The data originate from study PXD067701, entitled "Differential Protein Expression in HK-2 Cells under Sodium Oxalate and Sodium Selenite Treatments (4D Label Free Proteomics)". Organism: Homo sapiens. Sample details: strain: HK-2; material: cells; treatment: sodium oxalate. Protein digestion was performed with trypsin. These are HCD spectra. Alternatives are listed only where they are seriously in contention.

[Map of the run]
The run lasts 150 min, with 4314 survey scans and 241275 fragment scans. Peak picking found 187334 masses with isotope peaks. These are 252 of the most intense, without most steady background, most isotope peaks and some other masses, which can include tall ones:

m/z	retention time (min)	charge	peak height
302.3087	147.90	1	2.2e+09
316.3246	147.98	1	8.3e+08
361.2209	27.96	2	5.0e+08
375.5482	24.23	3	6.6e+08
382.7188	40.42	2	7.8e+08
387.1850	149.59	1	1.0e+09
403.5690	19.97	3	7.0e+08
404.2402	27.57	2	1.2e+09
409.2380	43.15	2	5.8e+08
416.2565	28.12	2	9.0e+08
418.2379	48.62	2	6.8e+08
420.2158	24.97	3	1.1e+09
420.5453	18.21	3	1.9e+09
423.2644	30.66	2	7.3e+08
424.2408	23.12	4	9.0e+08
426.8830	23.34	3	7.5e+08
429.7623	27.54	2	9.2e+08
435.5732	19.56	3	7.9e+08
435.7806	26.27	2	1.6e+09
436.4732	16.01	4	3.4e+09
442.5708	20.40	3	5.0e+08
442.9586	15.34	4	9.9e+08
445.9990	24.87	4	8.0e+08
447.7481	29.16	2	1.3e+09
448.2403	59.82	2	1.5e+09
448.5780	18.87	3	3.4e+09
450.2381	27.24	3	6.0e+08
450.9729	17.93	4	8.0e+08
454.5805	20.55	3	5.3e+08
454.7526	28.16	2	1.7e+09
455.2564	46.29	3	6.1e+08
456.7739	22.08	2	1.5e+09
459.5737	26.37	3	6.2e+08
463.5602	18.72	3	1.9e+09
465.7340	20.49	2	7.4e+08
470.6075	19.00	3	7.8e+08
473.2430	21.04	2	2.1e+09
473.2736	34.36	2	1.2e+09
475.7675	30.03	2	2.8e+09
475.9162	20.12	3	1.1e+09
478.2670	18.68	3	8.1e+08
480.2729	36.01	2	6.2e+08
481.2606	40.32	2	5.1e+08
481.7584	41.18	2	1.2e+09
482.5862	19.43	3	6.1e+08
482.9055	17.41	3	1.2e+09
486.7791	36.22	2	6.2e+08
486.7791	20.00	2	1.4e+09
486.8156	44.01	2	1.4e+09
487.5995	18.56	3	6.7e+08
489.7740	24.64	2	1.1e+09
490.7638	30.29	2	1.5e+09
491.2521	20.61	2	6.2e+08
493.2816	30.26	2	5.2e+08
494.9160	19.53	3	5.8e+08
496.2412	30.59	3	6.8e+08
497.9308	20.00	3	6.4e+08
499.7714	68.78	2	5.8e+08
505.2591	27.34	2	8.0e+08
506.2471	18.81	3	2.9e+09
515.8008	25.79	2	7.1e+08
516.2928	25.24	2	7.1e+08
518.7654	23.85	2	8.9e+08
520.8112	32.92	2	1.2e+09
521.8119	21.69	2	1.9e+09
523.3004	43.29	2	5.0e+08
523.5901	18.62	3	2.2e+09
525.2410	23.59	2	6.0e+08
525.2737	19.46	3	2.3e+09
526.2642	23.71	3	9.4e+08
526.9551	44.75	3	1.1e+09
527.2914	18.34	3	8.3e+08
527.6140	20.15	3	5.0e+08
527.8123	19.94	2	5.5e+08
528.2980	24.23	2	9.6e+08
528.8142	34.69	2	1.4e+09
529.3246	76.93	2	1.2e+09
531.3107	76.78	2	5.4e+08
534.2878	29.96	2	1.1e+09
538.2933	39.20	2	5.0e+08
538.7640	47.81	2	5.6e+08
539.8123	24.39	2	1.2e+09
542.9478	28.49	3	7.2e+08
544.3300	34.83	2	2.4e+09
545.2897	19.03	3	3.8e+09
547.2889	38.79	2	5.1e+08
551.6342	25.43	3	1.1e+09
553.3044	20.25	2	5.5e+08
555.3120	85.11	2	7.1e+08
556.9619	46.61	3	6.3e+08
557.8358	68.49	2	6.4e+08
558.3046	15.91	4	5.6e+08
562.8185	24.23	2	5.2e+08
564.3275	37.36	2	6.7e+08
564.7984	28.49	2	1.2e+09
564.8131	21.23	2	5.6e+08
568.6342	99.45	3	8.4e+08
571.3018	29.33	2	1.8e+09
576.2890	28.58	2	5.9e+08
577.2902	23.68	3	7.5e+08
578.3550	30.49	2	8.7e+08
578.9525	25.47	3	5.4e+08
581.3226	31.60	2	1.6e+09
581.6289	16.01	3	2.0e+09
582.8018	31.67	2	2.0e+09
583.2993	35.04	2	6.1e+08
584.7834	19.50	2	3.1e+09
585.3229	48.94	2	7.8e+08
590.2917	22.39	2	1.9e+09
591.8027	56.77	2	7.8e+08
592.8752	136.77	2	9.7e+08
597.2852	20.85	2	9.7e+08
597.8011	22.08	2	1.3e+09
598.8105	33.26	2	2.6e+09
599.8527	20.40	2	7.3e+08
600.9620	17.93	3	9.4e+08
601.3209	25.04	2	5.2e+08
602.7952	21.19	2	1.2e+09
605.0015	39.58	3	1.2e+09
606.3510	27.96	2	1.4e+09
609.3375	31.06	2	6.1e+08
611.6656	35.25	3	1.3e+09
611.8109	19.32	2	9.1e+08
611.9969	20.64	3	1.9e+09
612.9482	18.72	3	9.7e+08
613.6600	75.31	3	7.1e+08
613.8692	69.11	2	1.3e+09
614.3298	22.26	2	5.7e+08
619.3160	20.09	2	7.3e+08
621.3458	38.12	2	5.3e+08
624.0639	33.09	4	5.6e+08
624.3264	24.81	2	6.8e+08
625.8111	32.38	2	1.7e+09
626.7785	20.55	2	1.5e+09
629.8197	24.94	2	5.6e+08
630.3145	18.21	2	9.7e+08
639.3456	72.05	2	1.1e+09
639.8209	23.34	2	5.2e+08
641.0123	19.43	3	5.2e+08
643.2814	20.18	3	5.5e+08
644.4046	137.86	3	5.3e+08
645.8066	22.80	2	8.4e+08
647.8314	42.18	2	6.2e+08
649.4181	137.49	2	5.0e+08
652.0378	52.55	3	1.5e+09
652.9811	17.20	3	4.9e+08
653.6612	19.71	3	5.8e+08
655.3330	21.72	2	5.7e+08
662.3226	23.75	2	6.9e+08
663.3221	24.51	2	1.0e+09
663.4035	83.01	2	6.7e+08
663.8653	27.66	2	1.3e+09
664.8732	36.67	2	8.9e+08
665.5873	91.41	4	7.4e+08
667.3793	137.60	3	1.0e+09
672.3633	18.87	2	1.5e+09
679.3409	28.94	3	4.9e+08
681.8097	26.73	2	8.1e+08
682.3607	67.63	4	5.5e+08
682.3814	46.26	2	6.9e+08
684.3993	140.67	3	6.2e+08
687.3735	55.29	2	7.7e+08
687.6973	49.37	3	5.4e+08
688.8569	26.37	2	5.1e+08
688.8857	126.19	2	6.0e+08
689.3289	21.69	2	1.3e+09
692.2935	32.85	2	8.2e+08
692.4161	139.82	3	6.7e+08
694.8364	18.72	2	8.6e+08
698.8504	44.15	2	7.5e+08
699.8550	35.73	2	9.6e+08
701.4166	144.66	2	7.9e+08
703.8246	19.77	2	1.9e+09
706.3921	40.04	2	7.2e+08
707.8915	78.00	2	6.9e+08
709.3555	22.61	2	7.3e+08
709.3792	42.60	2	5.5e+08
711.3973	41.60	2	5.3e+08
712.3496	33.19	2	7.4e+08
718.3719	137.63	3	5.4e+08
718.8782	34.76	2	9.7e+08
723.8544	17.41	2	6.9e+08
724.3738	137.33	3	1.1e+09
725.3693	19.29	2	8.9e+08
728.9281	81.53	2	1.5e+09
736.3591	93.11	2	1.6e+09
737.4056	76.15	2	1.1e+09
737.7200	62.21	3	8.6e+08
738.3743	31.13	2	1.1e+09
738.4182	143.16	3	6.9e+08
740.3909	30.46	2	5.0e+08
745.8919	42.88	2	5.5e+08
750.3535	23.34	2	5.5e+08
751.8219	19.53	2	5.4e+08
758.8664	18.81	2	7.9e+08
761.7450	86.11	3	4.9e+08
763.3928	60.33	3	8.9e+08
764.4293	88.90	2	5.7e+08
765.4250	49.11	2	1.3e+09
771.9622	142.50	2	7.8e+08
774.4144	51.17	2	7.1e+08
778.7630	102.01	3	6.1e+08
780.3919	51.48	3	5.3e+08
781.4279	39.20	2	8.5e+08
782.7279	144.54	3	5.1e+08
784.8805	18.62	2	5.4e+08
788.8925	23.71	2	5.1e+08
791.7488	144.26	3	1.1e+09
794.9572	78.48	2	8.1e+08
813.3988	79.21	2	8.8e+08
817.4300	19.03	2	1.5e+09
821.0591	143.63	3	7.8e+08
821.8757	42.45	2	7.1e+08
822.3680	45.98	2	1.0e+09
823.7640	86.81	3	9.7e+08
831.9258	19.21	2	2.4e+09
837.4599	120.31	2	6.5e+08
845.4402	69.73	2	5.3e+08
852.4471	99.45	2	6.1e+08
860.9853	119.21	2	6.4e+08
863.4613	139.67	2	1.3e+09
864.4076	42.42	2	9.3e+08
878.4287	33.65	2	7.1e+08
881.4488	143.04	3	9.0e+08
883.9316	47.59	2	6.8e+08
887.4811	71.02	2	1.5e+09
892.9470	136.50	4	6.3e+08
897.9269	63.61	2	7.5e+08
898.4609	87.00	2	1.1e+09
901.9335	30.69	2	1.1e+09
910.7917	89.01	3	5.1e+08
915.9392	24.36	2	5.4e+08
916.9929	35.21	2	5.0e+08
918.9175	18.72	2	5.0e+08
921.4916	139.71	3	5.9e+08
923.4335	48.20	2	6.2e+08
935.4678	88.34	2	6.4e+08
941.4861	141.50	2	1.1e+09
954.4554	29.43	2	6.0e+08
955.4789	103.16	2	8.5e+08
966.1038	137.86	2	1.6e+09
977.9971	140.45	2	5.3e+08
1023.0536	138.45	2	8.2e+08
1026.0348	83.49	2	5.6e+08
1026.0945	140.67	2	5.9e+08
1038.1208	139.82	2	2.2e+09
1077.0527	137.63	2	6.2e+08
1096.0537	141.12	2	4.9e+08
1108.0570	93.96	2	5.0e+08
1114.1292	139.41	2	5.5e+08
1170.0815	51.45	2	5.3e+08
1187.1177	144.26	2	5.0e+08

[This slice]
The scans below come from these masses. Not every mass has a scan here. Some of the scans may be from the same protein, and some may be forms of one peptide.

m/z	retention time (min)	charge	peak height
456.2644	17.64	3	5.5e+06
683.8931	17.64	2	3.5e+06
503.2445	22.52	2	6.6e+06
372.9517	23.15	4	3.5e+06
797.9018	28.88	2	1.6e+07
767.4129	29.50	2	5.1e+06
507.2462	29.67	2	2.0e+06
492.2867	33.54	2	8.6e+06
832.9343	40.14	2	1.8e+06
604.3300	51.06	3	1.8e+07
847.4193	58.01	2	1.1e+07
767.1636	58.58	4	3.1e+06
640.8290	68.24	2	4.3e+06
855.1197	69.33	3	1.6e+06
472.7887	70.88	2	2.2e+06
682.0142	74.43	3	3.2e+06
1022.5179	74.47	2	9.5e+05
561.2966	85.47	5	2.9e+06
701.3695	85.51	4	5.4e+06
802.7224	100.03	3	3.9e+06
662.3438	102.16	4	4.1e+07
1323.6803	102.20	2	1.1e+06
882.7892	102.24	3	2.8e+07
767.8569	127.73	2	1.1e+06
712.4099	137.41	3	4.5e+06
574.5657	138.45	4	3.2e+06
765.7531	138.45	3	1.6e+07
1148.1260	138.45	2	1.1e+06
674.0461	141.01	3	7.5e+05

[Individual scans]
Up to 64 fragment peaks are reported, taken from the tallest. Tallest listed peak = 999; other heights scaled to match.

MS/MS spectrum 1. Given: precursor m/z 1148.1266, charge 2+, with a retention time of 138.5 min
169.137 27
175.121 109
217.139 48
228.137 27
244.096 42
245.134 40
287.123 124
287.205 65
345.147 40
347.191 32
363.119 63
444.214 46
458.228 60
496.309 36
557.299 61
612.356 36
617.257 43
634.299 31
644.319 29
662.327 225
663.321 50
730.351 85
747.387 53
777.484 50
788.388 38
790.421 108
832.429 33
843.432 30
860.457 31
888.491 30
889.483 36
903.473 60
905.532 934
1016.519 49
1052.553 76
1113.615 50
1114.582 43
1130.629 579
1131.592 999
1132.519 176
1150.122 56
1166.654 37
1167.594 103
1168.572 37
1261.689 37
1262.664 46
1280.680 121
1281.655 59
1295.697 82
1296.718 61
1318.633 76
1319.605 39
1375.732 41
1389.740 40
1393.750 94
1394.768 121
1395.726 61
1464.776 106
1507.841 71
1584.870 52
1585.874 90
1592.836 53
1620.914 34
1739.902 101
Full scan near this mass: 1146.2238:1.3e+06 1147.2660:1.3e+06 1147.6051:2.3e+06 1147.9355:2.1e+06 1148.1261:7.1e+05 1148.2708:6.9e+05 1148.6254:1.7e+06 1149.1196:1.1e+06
Possible sequences:
1. C(cam)MALAQLLVEQNFPAIAIHR, probability 0.90
Peak labels: y1 +R (175.121) | y4 +AIH (496.309) | y7 +PAI (777.484) | y10 +QNF (1166.654) | y11 +E (1295.697) | y12 +V (1394.768) | y13 +L (1507.841) | b3 +C(cam)MA (363.119) | b7 (788.388) | b19-NH3^2+ (1052.553)

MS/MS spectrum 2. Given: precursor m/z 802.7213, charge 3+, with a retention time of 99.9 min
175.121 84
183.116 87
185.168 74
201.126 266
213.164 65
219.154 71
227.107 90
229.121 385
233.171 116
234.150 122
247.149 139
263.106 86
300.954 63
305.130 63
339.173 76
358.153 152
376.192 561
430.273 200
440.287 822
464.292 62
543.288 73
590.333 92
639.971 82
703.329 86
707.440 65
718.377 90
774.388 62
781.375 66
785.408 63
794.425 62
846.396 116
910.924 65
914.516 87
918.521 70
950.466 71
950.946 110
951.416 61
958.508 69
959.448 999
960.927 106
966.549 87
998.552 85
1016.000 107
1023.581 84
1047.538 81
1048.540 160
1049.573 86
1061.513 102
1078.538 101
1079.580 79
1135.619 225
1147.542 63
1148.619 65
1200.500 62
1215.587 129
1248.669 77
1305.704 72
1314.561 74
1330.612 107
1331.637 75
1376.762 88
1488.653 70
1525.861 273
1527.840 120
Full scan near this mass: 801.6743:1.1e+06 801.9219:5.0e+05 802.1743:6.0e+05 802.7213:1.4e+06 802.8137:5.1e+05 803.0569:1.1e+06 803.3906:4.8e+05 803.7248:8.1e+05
Possible sequences:
1. LDFLPEMMVDHC(cam)SLNSSPVSK, probability 0.90
Peak labels: y2 +SK (234.150) | y4 +PV (430.273) | y7 +NSS (718.377) | y10 +C(cam)SL (1078.538) | y11 +H (1215.587) | y12 +D (1330.612) | y16^2+ (910.924) | y18^2+ +LP (1016.000) | b2 +LD (229.121) | b3 +F (376.192) | b7 (846.396) | b12 (1488.653) | y10-NH3 (1061.513) | b8-H2O (959.448) | a2 (201.126)

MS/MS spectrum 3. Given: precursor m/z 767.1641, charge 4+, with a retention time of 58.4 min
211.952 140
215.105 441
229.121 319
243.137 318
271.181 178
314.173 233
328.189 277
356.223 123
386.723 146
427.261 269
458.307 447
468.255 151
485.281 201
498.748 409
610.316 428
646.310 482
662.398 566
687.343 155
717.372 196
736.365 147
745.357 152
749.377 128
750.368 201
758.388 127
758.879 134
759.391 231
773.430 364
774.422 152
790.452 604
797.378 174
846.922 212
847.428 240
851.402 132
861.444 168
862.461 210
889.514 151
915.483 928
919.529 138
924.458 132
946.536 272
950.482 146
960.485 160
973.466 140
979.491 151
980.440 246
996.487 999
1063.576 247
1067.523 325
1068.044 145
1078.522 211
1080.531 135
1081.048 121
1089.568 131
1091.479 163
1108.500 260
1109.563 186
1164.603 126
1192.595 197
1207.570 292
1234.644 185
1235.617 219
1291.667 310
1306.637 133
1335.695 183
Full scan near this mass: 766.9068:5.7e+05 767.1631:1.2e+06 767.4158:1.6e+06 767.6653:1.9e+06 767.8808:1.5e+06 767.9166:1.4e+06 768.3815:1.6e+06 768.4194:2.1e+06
Possible sequences:
1. DVVK(carb)VGAVDADKHHSLGGQYGVQGFPTIK, probability 0.35
Peak labels: y4 (458.307) | y6 +GF (662.398) | y7 +Q (790.452) | y8 +V (889.514) | y9 +G (946.536) | b2 +DV (215.105) | b3 +V (314.173) | b4 +K(carb) (485.281) | b4^2+ (243.137) | b18^3+ (610.316) | b22^3+ (759.391) | y7-NH3 (773.430) | y7-H2O^2+ (386.723) | b4-NH3 (468.255) | b14-NH3^2+ (749.377) | b21-NH3^2+ (1080.531)

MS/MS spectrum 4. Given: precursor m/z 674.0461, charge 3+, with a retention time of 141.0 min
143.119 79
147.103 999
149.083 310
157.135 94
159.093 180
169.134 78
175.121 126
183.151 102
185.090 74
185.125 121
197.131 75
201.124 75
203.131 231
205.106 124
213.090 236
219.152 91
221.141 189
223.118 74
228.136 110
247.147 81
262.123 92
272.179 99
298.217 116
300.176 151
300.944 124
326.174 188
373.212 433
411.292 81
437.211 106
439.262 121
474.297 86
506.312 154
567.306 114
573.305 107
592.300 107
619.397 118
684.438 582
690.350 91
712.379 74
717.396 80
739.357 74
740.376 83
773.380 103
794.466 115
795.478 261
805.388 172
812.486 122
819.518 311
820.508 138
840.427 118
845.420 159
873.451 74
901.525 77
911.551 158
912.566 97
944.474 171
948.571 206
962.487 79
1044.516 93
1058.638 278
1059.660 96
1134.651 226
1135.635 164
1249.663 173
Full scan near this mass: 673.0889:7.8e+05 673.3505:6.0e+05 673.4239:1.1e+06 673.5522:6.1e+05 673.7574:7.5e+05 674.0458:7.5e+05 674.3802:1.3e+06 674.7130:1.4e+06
Possible sequences:
1. FGGLAGMGATVFVQPLDLVK, probability 0.90
Peak labels: y4 (474.297) | y6 +PL (684.438) | y7 +Q (812.486) | y8 +V (911.551) | y9 +F (1058.638) | b3 +FGG (262.123) | b11 (962.487) | y7-NH3 (795.478) | b10-H2O (845.420) | b11-H2O (944.474)

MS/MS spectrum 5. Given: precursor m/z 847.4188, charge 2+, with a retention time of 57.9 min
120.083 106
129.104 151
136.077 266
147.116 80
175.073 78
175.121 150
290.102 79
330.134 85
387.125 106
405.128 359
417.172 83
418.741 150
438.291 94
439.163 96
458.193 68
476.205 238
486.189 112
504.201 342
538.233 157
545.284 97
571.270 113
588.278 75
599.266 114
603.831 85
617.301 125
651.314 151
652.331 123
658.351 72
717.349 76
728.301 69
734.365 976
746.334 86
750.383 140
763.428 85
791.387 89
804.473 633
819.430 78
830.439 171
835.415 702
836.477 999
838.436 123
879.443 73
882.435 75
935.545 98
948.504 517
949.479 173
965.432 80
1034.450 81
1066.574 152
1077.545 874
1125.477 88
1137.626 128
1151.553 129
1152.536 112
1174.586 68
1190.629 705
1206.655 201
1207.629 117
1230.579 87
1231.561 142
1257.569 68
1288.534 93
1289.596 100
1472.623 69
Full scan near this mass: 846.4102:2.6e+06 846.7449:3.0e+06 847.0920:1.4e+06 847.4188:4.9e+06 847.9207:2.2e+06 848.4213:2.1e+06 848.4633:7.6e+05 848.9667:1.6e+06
Possible sequences:
1. SSDDVIELTPSNFNR, probability 0.99
Peak labels: y1 +R (175.121) | y6 (734.365) | y7 +T (835.415) | y8 +L (948.504) | y9 +E (1077.545) | y10 +I (1190.629) | b2 +SS (175.073) | b3 +D (290.102) | b4 +D (405.128) | b5 +V (504.201) | b7 +IE (746.334) | y6-NH3 (717.349) | b5-H2O (486.189) | b6-H2O (599.266) | a5 (476.205) | internal-DDV (330.134) | imm F (120.083)

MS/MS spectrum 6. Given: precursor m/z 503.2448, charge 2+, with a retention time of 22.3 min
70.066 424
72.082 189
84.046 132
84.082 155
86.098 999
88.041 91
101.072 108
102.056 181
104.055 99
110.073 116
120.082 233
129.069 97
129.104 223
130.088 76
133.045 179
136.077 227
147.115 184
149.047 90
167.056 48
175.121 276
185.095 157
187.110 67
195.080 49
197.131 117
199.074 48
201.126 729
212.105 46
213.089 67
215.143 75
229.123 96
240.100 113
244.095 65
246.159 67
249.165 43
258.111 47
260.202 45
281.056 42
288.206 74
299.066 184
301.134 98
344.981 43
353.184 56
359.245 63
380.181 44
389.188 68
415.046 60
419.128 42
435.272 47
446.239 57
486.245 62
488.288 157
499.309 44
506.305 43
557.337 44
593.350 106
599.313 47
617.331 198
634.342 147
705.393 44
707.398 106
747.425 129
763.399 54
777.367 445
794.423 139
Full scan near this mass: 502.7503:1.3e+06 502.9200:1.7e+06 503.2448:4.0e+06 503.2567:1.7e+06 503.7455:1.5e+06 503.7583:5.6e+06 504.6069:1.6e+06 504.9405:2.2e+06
Possible sequences:
1. DLC(cam)EEALR, probability 0.99
Peak labels: y1 +R (175.121) | y2 +L (288.206) | y3 +A (359.245) | y4 +E (488.288) | y5 +E (617.331) | y6 +C(cam) (777.367) | y6^2+ (389.188) | b2 +DL (229.123) | y6-H2O^2+ (380.181) | a1 (88.041) | a2 (201.126) | internal-C(cam)EE (419.128) | imm E-H2O (84.046) | imm L/I (86.098) | imm E (102.056) | imm C(cam) (133.045)

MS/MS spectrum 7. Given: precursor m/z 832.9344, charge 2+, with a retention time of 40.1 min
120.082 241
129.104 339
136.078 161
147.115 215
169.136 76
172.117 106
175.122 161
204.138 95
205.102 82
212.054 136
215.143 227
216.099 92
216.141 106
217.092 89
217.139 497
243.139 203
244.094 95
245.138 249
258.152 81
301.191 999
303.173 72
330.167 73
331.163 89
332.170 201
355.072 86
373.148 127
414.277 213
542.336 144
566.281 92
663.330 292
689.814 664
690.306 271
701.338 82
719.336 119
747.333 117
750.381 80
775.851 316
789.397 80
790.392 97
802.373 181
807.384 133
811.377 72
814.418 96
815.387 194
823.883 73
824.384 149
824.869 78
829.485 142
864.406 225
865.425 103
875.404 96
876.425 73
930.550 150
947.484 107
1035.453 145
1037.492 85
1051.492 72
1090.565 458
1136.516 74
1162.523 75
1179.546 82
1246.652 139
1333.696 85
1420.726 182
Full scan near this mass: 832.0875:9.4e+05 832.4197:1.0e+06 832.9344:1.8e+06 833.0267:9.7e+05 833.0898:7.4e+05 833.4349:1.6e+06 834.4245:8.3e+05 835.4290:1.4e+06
Possible sequences:
1. MLSSGVC(cam)TSTVQLPGK, probability 0.99
Peak labels: y1 +K (147.115) | y2 +G (204.138) | y3 +P (301.191) | y4 +L (414.277) | y5 +Q (542.336) | y8 +STV (829.485) | y9 +T (930.550) | y10 +C(cam) (1090.565) | y12 +GV (1246.652) | y13 +S (1333.696) | y14 +S (1420.726) | b2 +ML (245.138) | b3 +S (332.170) | y1-H2O (129.104) | a2 (217.139) | internal-SSGV (331.163)

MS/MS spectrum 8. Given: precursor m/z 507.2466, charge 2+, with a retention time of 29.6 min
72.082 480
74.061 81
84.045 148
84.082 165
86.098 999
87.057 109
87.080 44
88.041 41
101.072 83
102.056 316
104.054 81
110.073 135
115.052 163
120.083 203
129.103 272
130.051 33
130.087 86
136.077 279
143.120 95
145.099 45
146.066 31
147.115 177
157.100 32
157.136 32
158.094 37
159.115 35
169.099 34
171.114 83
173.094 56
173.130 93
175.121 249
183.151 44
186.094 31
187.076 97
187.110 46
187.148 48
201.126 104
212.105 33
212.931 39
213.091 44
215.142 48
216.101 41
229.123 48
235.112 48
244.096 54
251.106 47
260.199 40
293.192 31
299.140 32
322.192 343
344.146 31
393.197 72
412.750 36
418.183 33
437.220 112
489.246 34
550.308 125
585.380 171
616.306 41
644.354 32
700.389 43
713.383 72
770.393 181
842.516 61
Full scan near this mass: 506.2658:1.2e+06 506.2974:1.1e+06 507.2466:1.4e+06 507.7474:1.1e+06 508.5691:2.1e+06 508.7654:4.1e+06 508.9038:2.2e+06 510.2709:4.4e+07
Possible sequences:
1. GGEGYIDFR, probability 0.99
Peak labels: y1 +R (175.121) | y2 +F (322.192) | y3 +D (437.220) | y4 +I (550.308) | y6 +GY (770.393) | b2 +GG (115.052) | b3 +E (244.096) | y1-NH3 (158.094) | a2 (87.057) | a3 (216.101) | internal-GE (187.076) | internal-ID-CO (201.126) | internal-ID (229.123) | imm E-H2O (84.045) | imm L/I (86.098) | imm D (88.041) | imm E (102.056) | imm F (120.083) | imm Y (136.077)

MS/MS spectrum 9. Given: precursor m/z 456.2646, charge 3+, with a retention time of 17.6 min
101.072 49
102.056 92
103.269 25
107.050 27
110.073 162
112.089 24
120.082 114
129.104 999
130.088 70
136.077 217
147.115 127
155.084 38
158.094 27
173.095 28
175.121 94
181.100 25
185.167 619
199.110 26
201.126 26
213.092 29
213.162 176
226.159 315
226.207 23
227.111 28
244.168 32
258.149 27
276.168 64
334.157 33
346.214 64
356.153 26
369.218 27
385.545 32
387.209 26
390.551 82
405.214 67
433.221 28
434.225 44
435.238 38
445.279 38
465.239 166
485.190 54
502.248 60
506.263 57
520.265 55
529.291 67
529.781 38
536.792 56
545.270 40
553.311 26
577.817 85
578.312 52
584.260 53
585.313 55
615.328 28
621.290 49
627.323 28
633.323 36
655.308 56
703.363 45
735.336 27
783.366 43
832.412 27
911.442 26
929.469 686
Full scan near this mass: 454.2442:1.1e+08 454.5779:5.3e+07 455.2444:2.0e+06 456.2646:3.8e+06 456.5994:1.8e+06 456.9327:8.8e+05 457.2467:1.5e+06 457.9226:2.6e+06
Possible sequences:
1. IVPKPEEEVAQK, probability 0.99
Peak labels: y1 +K (147.115) | y3 +AQ (346.214) | y4 +V (445.279) | y6 +EE (703.363) | y7 +E (832.412) | y8 +P (929.469) | y8^2+ (465.239) | y9^2+ +K (529.291) | y10^2+ +P (577.817) | y10^3+ (385.545) | b2 +IV (213.162) | y1-H2O (129.104) | y1-NH3 (130.088) | y2-NH3 (258.149) | y8-H2O (911.442) | a2 (185.167) | internal-PEEE (485.190) | internal-PEEEV (584.260) | imm Q (101.072) | imm E (102.056)

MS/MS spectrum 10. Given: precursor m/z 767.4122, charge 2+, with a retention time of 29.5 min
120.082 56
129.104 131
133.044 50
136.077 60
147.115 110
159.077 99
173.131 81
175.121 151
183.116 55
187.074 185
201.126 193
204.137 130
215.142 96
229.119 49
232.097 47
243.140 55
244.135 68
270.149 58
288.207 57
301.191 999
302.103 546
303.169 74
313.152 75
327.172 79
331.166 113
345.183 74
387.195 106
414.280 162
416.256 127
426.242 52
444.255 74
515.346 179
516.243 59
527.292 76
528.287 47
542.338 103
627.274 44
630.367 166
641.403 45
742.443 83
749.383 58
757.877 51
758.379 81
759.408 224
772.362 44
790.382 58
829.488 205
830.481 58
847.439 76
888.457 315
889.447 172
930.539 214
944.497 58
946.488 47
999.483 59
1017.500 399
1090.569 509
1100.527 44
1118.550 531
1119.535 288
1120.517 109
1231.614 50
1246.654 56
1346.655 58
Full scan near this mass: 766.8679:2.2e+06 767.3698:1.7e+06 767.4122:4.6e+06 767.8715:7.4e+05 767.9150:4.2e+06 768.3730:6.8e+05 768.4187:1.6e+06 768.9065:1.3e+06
Against scan 7, the neutral mass is about 131.04 Da lighter. The peaks in common include that scan's y2, y3, y4, y5, y8, y9, y10 and y12. Moved by the same mass: scan 7's b3 to 201.126 (b2 here).
Possible sequences:
1. LSSGVC(cam)TSTVQLPGK, probability 0.99
Peak labels: y1 +K (147.115) | y2 +G (204.137) | y3 +P (301.191) | y4 +L (414.280) | y5 +Q (542.338) | y6 +V (641.403) | y7 +T (742.443) | y8 +S (829.488) | y9 +T (930.539) | y10 +C(cam) (1090.569) | y12 +GV (1246.654) | b2 +LS (201.126) | b4 +SG (345.183) | b5 +V (444.255) | y1-H2O (129.104) | b2-H2O (183.116) | b3-H2O (270.149) | b4-H2O (327.172) | b5-H2O (426.242) | a2 (173.131) | a5 (416.256) | internal-SSG (232.097) | internal-SSGV (331.166) | imm C(cam) (133.044)

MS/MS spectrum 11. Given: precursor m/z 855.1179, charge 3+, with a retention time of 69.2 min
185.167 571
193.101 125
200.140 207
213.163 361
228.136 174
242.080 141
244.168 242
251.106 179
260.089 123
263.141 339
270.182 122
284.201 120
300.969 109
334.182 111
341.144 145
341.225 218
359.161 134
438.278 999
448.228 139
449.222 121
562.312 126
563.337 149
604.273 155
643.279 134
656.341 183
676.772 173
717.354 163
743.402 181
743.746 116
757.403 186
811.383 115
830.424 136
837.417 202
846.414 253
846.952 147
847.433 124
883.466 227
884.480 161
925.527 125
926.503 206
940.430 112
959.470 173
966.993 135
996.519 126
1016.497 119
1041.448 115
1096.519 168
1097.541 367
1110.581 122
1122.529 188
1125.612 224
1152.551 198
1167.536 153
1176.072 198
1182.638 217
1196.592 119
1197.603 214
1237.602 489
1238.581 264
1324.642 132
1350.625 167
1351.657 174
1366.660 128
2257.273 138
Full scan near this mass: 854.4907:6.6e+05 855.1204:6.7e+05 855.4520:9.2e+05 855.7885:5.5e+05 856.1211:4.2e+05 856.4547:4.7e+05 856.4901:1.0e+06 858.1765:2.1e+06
Possible sequences:
1. LVAC(cam)AQSGHEVTLSNLNLSMPPPK, probability 0.90
Peak labels: y2 +PK (244.168) | y3 +P (341.225) | y4 +P (438.278) | y6 +SM (656.341) | y8 +NL (883.466) | y10 +NL (1110.581) | y22^2+ (1176.072) | b2 +LV (213.163) | b3 +A (284.201) | b11 (1152.551) | b13 +TL (1366.660) | y19-NH3^2+ (1016.497) | a2 (185.167)

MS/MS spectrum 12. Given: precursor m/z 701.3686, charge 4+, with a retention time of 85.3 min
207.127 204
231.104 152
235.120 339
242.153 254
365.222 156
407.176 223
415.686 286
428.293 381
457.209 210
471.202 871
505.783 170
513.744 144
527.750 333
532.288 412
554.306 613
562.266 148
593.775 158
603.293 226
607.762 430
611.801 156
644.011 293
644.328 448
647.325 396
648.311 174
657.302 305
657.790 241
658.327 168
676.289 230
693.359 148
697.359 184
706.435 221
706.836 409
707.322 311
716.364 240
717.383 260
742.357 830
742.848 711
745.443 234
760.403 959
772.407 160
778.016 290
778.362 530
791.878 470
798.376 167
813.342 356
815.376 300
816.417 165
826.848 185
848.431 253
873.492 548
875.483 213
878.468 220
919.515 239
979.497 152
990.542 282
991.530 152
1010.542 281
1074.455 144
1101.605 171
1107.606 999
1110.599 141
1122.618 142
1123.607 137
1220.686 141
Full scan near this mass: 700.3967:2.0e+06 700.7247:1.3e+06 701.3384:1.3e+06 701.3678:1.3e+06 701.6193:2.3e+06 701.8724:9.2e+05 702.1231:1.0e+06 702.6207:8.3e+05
Possible sequences:
1. RTC(cam)EEHQLC(cam)VVAVLPHILDTGAAGR, probability 0.99
Peak labels: y6 (532.288) | y7 +D (647.325) | y8 +L (760.403) | y9 +I (873.492) | y10 +H (1010.542) | y10^2+ (505.783) | y11 +P (1107.606) | y11^2+ (554.306) | y12 +L (1220.686) | y15^2+ +VAV (745.443) | b5 (676.289) | b6 +H (813.342) | b6^2+ (407.176) | b7^2+ +Q (471.202) | b8^2+ +L (527.750) | b9^2+ +C(cam) (607.762) | b10^2+ +V (657.302) | b11^2+ +V (706.836) | b12^2+ +A (742.357) | b13^2+ +V (791.878) | b14^2+ +L (848.431) | internal-PH-CO (207.127) | internal-PH (235.120) | internal-QL (242.153)

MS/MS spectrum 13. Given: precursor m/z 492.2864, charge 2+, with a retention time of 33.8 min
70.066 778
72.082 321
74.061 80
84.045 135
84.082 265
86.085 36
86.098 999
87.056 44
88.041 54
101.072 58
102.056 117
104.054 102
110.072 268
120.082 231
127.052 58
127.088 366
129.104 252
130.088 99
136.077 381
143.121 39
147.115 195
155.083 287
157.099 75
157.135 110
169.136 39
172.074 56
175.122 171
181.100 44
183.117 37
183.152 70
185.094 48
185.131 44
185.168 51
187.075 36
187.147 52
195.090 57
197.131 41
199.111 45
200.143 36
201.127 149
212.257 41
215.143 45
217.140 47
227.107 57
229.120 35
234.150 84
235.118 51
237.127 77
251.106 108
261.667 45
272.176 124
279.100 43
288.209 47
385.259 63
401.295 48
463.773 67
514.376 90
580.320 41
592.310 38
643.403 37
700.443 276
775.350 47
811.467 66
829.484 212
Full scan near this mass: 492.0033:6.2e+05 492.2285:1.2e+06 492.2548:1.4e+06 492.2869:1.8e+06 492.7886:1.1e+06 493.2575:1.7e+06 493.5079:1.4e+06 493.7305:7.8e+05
Possible sequences:
1. GPEGELLIR, probability 0.99
Peak labels: y1 +R (175.122) | y2 +I (288.209) | y3 +L (401.295) | y4 +L (514.376) | y6 +GE (700.443) | y7 +E (829.484) | y8^2+ +P (463.773) | b2 +GP (155.083) | y7-H2O (811.467) | a2 (127.088) | internal-EG (187.075) | imm P (70.066) | imm E-H2O (84.045) | imm L/I (86.098) | imm E (102.056)

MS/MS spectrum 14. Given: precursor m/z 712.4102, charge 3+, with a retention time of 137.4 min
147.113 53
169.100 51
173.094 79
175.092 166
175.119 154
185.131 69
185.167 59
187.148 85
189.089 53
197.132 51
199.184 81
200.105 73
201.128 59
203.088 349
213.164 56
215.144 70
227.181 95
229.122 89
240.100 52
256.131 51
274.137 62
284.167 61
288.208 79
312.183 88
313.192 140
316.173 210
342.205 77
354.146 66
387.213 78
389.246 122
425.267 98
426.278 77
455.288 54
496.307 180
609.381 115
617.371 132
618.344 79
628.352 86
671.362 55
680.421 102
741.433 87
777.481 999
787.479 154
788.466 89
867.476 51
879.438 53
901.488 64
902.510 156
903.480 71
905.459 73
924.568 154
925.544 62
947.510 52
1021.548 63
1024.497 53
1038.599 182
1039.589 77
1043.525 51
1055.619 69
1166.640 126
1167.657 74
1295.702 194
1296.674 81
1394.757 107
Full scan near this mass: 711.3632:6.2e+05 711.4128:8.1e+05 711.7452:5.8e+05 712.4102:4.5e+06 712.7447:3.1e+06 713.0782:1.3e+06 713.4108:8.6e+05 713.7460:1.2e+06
Compared with scan 1, the neutral mass is about 160.03 Da lighter. The peaks in common include scan 1's y1, y4, y7, y10, y11 and y12. Shifted by that mass: scan 1's b3 to 203.088 (b2 here), b7 to 628.352 (b6 here).
Possible sequences:
1. MALAQLLVEQNFPAIAIHR, probability 0.99
Peak labels: y1 +R (175.119) | y2 +H (312.183) | y3 +I (425.267) | y4 +A (496.307) | y5 +I (609.381) | y6 +A (680.421) | y7 +P (777.481) | y7^2+ (389.246) | y8 +F (924.568) | y9 +N (1038.599) | y10 +Q (1166.640) | y11 +E (1295.702) | y12 +V (1394.757) | b2 +MA (203.088) | b3 +L (316.173) | b4 +A (387.213) | b6 +QL (628.352) | b7 +L (741.433) | y9-NH3 (1021.548) | a2 (175.092) | internal-PA (169.100) | internal-AL (185.131) | internal-LV-CO (185.167) | internal-AQ (200.105) | internal-LV (213.164) | internal-VE (229.122) | internal-LAQ (313.192) | internal-LVE (342.205) | internal-LAQL (426.278) | internal-LLVE (455.288)

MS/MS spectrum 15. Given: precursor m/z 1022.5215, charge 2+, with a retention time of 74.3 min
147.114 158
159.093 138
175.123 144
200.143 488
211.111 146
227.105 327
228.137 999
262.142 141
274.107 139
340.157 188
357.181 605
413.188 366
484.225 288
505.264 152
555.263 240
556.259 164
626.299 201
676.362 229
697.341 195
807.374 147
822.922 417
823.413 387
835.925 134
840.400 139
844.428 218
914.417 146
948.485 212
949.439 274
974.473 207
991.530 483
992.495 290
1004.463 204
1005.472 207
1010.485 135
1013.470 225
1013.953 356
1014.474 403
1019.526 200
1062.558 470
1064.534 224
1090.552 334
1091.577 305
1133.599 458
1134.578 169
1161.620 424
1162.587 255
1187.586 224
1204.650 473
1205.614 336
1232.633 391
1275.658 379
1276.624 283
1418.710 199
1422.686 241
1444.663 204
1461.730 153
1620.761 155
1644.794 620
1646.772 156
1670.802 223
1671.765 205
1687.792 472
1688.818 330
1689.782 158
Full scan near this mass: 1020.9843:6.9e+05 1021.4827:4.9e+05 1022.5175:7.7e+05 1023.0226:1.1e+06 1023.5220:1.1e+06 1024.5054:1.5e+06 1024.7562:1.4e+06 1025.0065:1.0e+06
Possible sequences:
1. NLEPEWAAAASEVK(carb)EQTK, probability 0.90
Peak labels: y1 +K (147.114) | y4 +EQT (505.264) | y5 +K(carb) (676.362) | y8 +SEV (991.530) | y9 +A (1062.558) | y10 +A (1133.599) | y11 +A (1204.650) | y12 +A (1275.658) | y13 +W (1461.730) | y15^2+ +PE (844.428) | b2 +NL (228.137) | b3 +E (357.181) | b7 (840.400) | b17^2+ (949.439) | y8-NH3 (974.473) | y11-NH3 (1187.586) | y15-NH3 (1670.802) | y15-NH3^2+ (835.925) | b2-NH3 (211.111) | b3-NH3 (340.157) | a2 (200.143) | internal-PEW (413.188) | internal-PEWA (484.225) | internal-PEWAA (555.263) | internal-PEWAAA (626.299) | imm W (159.093)

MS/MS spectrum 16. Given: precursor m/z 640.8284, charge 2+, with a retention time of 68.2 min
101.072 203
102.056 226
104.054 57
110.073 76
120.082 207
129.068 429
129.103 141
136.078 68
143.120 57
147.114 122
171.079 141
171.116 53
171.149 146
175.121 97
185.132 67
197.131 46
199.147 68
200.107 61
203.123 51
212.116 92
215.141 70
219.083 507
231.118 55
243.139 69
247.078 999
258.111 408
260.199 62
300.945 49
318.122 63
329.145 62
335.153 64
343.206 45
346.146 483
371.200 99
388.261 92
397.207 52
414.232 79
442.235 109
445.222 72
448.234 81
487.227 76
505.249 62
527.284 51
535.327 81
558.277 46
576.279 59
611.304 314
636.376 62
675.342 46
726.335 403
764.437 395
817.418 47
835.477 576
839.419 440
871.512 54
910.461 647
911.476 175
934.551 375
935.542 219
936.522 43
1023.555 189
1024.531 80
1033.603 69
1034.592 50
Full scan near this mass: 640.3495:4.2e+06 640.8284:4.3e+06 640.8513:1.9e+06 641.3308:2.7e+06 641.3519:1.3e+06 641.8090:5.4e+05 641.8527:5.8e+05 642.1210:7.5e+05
Possible sequences:
1. GAELALDYLC(cam)R, probability 0.99
Peak labels: y1 +R (175.121) | y2 +C(cam) (335.153) | y3 +L (448.234) | y4 +Y (611.304) | y5 +D (726.335) | y6 +L (839.419) | y7 +A (910.461) | y8 +L (1023.555) | b2 +GA (129.068) | b3 +E (258.111) | b4 +L (371.200) | b5 +A (442.235) | y2-NH3 (318.122) | a2 (101.072) | imm E (102.056) | imm Y (136.078)

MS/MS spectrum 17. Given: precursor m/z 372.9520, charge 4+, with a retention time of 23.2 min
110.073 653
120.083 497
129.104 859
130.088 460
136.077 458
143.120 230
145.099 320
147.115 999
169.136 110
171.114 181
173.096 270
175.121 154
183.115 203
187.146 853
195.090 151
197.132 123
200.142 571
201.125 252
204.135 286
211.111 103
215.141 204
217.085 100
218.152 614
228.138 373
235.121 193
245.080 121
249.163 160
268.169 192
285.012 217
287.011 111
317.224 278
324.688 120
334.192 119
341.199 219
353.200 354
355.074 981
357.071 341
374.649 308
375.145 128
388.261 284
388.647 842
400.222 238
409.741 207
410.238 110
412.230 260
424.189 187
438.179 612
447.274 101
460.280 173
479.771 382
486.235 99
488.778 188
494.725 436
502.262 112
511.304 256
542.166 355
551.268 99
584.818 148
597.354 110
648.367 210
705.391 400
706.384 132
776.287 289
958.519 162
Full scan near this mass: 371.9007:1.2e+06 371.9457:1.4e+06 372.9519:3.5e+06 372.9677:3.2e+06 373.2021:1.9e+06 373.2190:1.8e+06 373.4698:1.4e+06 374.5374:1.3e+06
Possible sequences:
1. C(cam)EHDPHVLLAVAK, probability 0.99
Peak labels: y1 +K (147.115) | y2 +A (218.152) | y3 +V (317.224) | y4 +A (388.261) | b6 (776.287) | b6^2+ (388.647) | b7^2+ +V (438.179) | b8^2+ +L (494.725) | b9^2+ +L (551.268) | y1-H2O (129.104) | y1-NH3 (130.088) | y2-H2O (200.142) | y2-NH3 (201.125) | internal-PHV (334.192) | internal-PHVL (447.274) | imm H (110.073)

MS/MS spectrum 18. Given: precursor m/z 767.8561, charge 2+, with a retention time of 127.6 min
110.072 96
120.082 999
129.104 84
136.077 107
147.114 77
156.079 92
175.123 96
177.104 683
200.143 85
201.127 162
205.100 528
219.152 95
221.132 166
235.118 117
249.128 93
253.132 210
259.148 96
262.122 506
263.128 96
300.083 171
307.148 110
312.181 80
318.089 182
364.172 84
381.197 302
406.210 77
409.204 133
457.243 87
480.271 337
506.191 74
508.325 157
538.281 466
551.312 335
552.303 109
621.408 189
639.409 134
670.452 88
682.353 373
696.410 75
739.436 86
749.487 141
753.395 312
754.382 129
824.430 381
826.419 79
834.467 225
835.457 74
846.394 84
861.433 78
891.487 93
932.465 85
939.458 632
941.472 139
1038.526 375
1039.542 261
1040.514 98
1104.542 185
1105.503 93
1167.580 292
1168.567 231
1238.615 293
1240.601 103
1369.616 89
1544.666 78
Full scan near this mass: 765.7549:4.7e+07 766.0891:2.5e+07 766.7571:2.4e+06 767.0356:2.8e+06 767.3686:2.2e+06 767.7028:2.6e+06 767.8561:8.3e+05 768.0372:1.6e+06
Possible sequences:
1. DSDLGDAWAFFYK, probability 0.60
Peak labels: y1 +K (147.114) | y3 +FY (457.243) | y6 +WAF (861.433) | y7 +A (932.465) | b3 +DSD (318.089) | b3-H2O (300.083) | imm F (120.082) | imm Y (136.077)

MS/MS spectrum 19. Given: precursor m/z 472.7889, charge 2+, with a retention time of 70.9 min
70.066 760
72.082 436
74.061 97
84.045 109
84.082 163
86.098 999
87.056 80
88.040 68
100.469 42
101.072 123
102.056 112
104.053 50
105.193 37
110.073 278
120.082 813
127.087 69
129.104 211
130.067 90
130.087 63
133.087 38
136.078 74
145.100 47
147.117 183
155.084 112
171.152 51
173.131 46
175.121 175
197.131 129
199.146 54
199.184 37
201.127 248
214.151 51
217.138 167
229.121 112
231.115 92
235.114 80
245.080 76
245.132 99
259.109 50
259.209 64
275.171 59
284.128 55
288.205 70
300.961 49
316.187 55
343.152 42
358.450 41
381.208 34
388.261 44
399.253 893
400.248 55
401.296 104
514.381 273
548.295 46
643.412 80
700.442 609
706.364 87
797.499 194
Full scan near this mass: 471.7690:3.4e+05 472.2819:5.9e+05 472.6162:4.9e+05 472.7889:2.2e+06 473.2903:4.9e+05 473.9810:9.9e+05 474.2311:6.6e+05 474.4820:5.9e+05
Possible sequences:
1. FPGELLLR, probability 0.99
Peak labels: y1 +R (175.121) | y2 +L (288.205) | y3 +L (401.296) | y4 +L (514.381) | y5 +E (643.412) | y6 +G (700.442) | y7 +P (797.499) | y7^2+ (399.253) | b2 +FP (245.132) | a2 (217.138) | internal-PG-CO (127.087) | internal-PG (155.084) | internal-PGE (284.128) | imm P (70.066) | imm E-H2O (84.045) | imm L/I (86.098) | imm E (102.056) | imm F (120.082)

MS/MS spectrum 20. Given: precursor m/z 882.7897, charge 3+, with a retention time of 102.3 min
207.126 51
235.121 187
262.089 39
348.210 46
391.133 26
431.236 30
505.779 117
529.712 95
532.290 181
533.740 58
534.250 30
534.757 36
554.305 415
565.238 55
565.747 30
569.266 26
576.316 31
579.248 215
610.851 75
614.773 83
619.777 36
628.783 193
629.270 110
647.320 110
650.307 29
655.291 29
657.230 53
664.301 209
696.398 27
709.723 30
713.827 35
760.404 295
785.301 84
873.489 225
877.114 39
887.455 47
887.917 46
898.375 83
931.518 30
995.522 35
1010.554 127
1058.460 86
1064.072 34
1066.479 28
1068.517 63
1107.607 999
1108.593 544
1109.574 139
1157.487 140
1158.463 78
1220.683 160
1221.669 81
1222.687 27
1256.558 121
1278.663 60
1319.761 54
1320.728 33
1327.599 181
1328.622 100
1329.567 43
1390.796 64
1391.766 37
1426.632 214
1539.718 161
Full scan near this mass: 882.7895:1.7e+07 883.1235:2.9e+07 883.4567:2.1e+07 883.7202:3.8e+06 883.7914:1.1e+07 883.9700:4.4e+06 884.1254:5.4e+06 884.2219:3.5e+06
Compared with scan 12, the neutral mass is about 156.10 Da lighter. Shared peaks include that scan's y7, y8, y9, y10, y10^2+, y11, y11^2+ and y12. Shifted by that mass, divided by the ion's charge: that scan's b6 to 657.230 (b5 here), b9^2+ to 529.712 (b8^2+ here), b10^2+ to 579.248 (b9^2+ here), b11^2+ to 628.783 (b10^2+ here), b12^2+ to 664.301 (b11^2+ here).
Possible sequences:
1. TC(cam)EEHQLC(cam)VVAVLPHILDTGAAGR, probability 0.99
Peak labels: y5 (431.236) | y6 +T (532.290) | y7 +D (647.320) | y8 +L (760.404) | y9 +I (873.489) | y10 +H (1010.554) | y10^2+ (505.779) | y11 +P (1107.607) | y11^2+ (554.305) | y12 +L (1220.683) | y12^2+ (610.851) | y13 +V (1319.761) | y14 +A (1390.796) | y18^2+ (931.518) | b2 +TC(cam) (262.089) | b3 +E (391.133) | b5 +EH (657.230) | b6 +Q (785.301) | b7 +L (898.375) | b8^2+ +C(cam) (529.712) | b9 +V (1157.487) | b9^2+ (579.248) | b10 +V (1256.558) | b10^2+ (628.783) | b11 +A (1327.599) | b11^2+ (664.301) | b12^2+ +V (713.827) | b10-H2O^2+ (619.777) | b11-H2O^2+ (655.291) | precursor-NH3^3+ (877.114) | internal-PH-CO (207.126) | internal-PH (235.121) | internal-LPH (348.210)

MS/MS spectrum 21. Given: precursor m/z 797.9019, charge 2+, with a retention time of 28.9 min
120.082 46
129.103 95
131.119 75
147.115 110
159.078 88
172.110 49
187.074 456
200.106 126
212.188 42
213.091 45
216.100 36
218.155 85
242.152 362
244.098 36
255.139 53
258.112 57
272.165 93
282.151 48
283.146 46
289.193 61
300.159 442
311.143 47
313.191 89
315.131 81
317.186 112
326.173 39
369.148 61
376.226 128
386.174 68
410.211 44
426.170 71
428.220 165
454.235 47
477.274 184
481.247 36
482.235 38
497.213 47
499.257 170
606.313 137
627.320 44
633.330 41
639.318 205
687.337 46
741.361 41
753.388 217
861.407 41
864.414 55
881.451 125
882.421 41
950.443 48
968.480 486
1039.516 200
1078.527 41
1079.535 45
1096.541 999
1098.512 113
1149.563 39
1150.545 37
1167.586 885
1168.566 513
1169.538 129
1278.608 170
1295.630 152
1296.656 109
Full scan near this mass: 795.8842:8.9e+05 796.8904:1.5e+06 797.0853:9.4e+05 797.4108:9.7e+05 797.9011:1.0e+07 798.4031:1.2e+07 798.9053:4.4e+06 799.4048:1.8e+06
Possible sequences:
1. DALQAGASQFETSAAK, probability 0.99
Peak labels: y1 +K (147.115) | y2 +A (218.155) | y3 +A (289.193) | y4 +S (376.226) | y5 +T (477.274) | y6 +E (606.313) | y7 +F (753.388) | y8 +Q (881.451) | y9 +S (968.480) | y10 +A (1039.516) | y11 +G (1096.541) | y12 +A (1167.586) | y13 +Q (1295.630) | b2 +DA (187.074) | b3 +L (300.159) | b4 +Q (428.220) | b5 +A (499.257) | b7 +GA (627.320) | y1-H2O (129.103) | y8-NH3 (864.414) | y11-H2O (1078.527) | y12-H2O (1149.563) | y12-NH3 (1150.545) | y13-NH3 (1278.608) | y13-H2O^2+ (639.318) | b3-H2O (282.151) | b4-H2O (410.211) | b5-H2O (481.247) | b5-NH3 (482.235) | a2 (159.078) | a3 (272.165) | internal-QA-CO (172.110) | internal-QA (200.106) | internal-SQ (216.100) | internal-LQ (242.152) | internal-ALQ (313.191) | imm F (120.082) | y11-H2O isotope (1079.535)

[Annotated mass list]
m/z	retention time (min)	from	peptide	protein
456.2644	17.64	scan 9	IVPKPEEEVAQK	RPL17
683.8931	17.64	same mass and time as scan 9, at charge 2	IVPKPEEEVAQK	RPL17
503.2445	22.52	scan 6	DLC(cam)EEALR	PRPF6
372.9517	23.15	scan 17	C(cam)EHDPHVLLAVAK	PRPF6
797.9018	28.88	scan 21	DALQAGASQFETSAAK	VAMP2 (or a close relative)
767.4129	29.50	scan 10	LSSGVC(cam)TSTVQLPGK	RDH11
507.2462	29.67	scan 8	GGEGYIDFR	SPAG9 (or a close relative)
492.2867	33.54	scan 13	GPEGELLIR	SLC1A5
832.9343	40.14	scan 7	MLSSGVC(cam)TSTVQLPGK	RDH11
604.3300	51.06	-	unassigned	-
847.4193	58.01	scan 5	SSDDVIELTPSNFNR	PDIA6
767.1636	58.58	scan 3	DVVK(carb)VGAVDADKHHSLGGQYGVQGFPTIK (only a guess)	PDIA6, if the peptide is right
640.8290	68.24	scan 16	GAELALDYLC(cam)R	CHLSN
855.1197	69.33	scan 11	LVAC(cam)AQSGHEVTLSNLNLSMPPPK	EPS15L1
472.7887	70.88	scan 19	FPGELLLR	SLC1A5
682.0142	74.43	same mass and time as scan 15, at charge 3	NLEPEWAAAASEVK(carb)EQTK	PDIA6
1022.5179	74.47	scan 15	NLEPEWAAAASEVK(carb)EQTK	PDIA6
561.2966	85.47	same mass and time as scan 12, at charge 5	RTC(cam)EEHQLC(cam)VVAVLPHILDTGAAGR	PDIA6
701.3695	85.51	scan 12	RTC(cam)EEHQLC(cam)VVAVLPHILDTGAAGR	PDIA6
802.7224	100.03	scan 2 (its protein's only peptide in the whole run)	LDFLPEMMVDHC(cam)SLNSSPVSK	CELF1 (rests on one peptide)
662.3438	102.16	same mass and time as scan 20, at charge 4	TC(cam)EEHQLC(cam)VVAVLPHILDTGAAGR	PDIA6
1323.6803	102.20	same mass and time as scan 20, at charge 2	TC(cam)EEHQLC(cam)VVAVLPHILDTGAAGR	PDIA6
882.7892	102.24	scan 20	TC(cam)EEHQLC(cam)VVAVLPHILDTGAAGR	PDIA6
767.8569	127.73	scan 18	DSDLGDAWAFFYK (uncertain)	PRPF6, if the peptide is right
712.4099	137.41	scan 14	MALAQLLVEQNFPAIAIHR	DDX39A
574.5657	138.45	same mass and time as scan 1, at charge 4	C(cam)MALAQLLVEQNFPAIAIHR	DDX39A
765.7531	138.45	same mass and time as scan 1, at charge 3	C(cam)MALAQLLVEQNFPAIAIHR	DDX39A
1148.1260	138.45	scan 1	C(cam)MALAQLLVEQNFPAIAIHR	DDX39A
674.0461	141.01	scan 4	FGGLAGMGATVFVQPLDLVK	SLC25A11

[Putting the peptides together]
- Scans 1 and 14: 2 peptides of ATP-dependent RNA helicase DDX39A (DDX39A, O00148). These scans cover residues 299-318 of its 427 residues.
- Scans 5, 12, 15 and 20: 4 peptides of Protein disulfide-isomerase A6 (PDIA6, Q15084). These scans cover residues 23-37, 195-212 and 289-313 of its 440 residues. Scan 3 may belong here too.
- Scans 6 and 17: 2 peptides of Pre-mRNA-processing factor 6 (PRPF6, O94906). These scans cover residues 696-703 and 837-849 of its 941 residues. Scan 18 may belong here too.
- Scans 7 and 10: 2 peptides of Retinol dehydrogenase 11 (RDH11, Q8TC12). These scans cover residues 27-42 of its 318 residues.
- Scans 13 and 19: 2 peptides of Neutral amino acid transporter B(0) (SLC1A5, Q15758). These scans cover residues 91-98 and 249-257 of its 541 residues.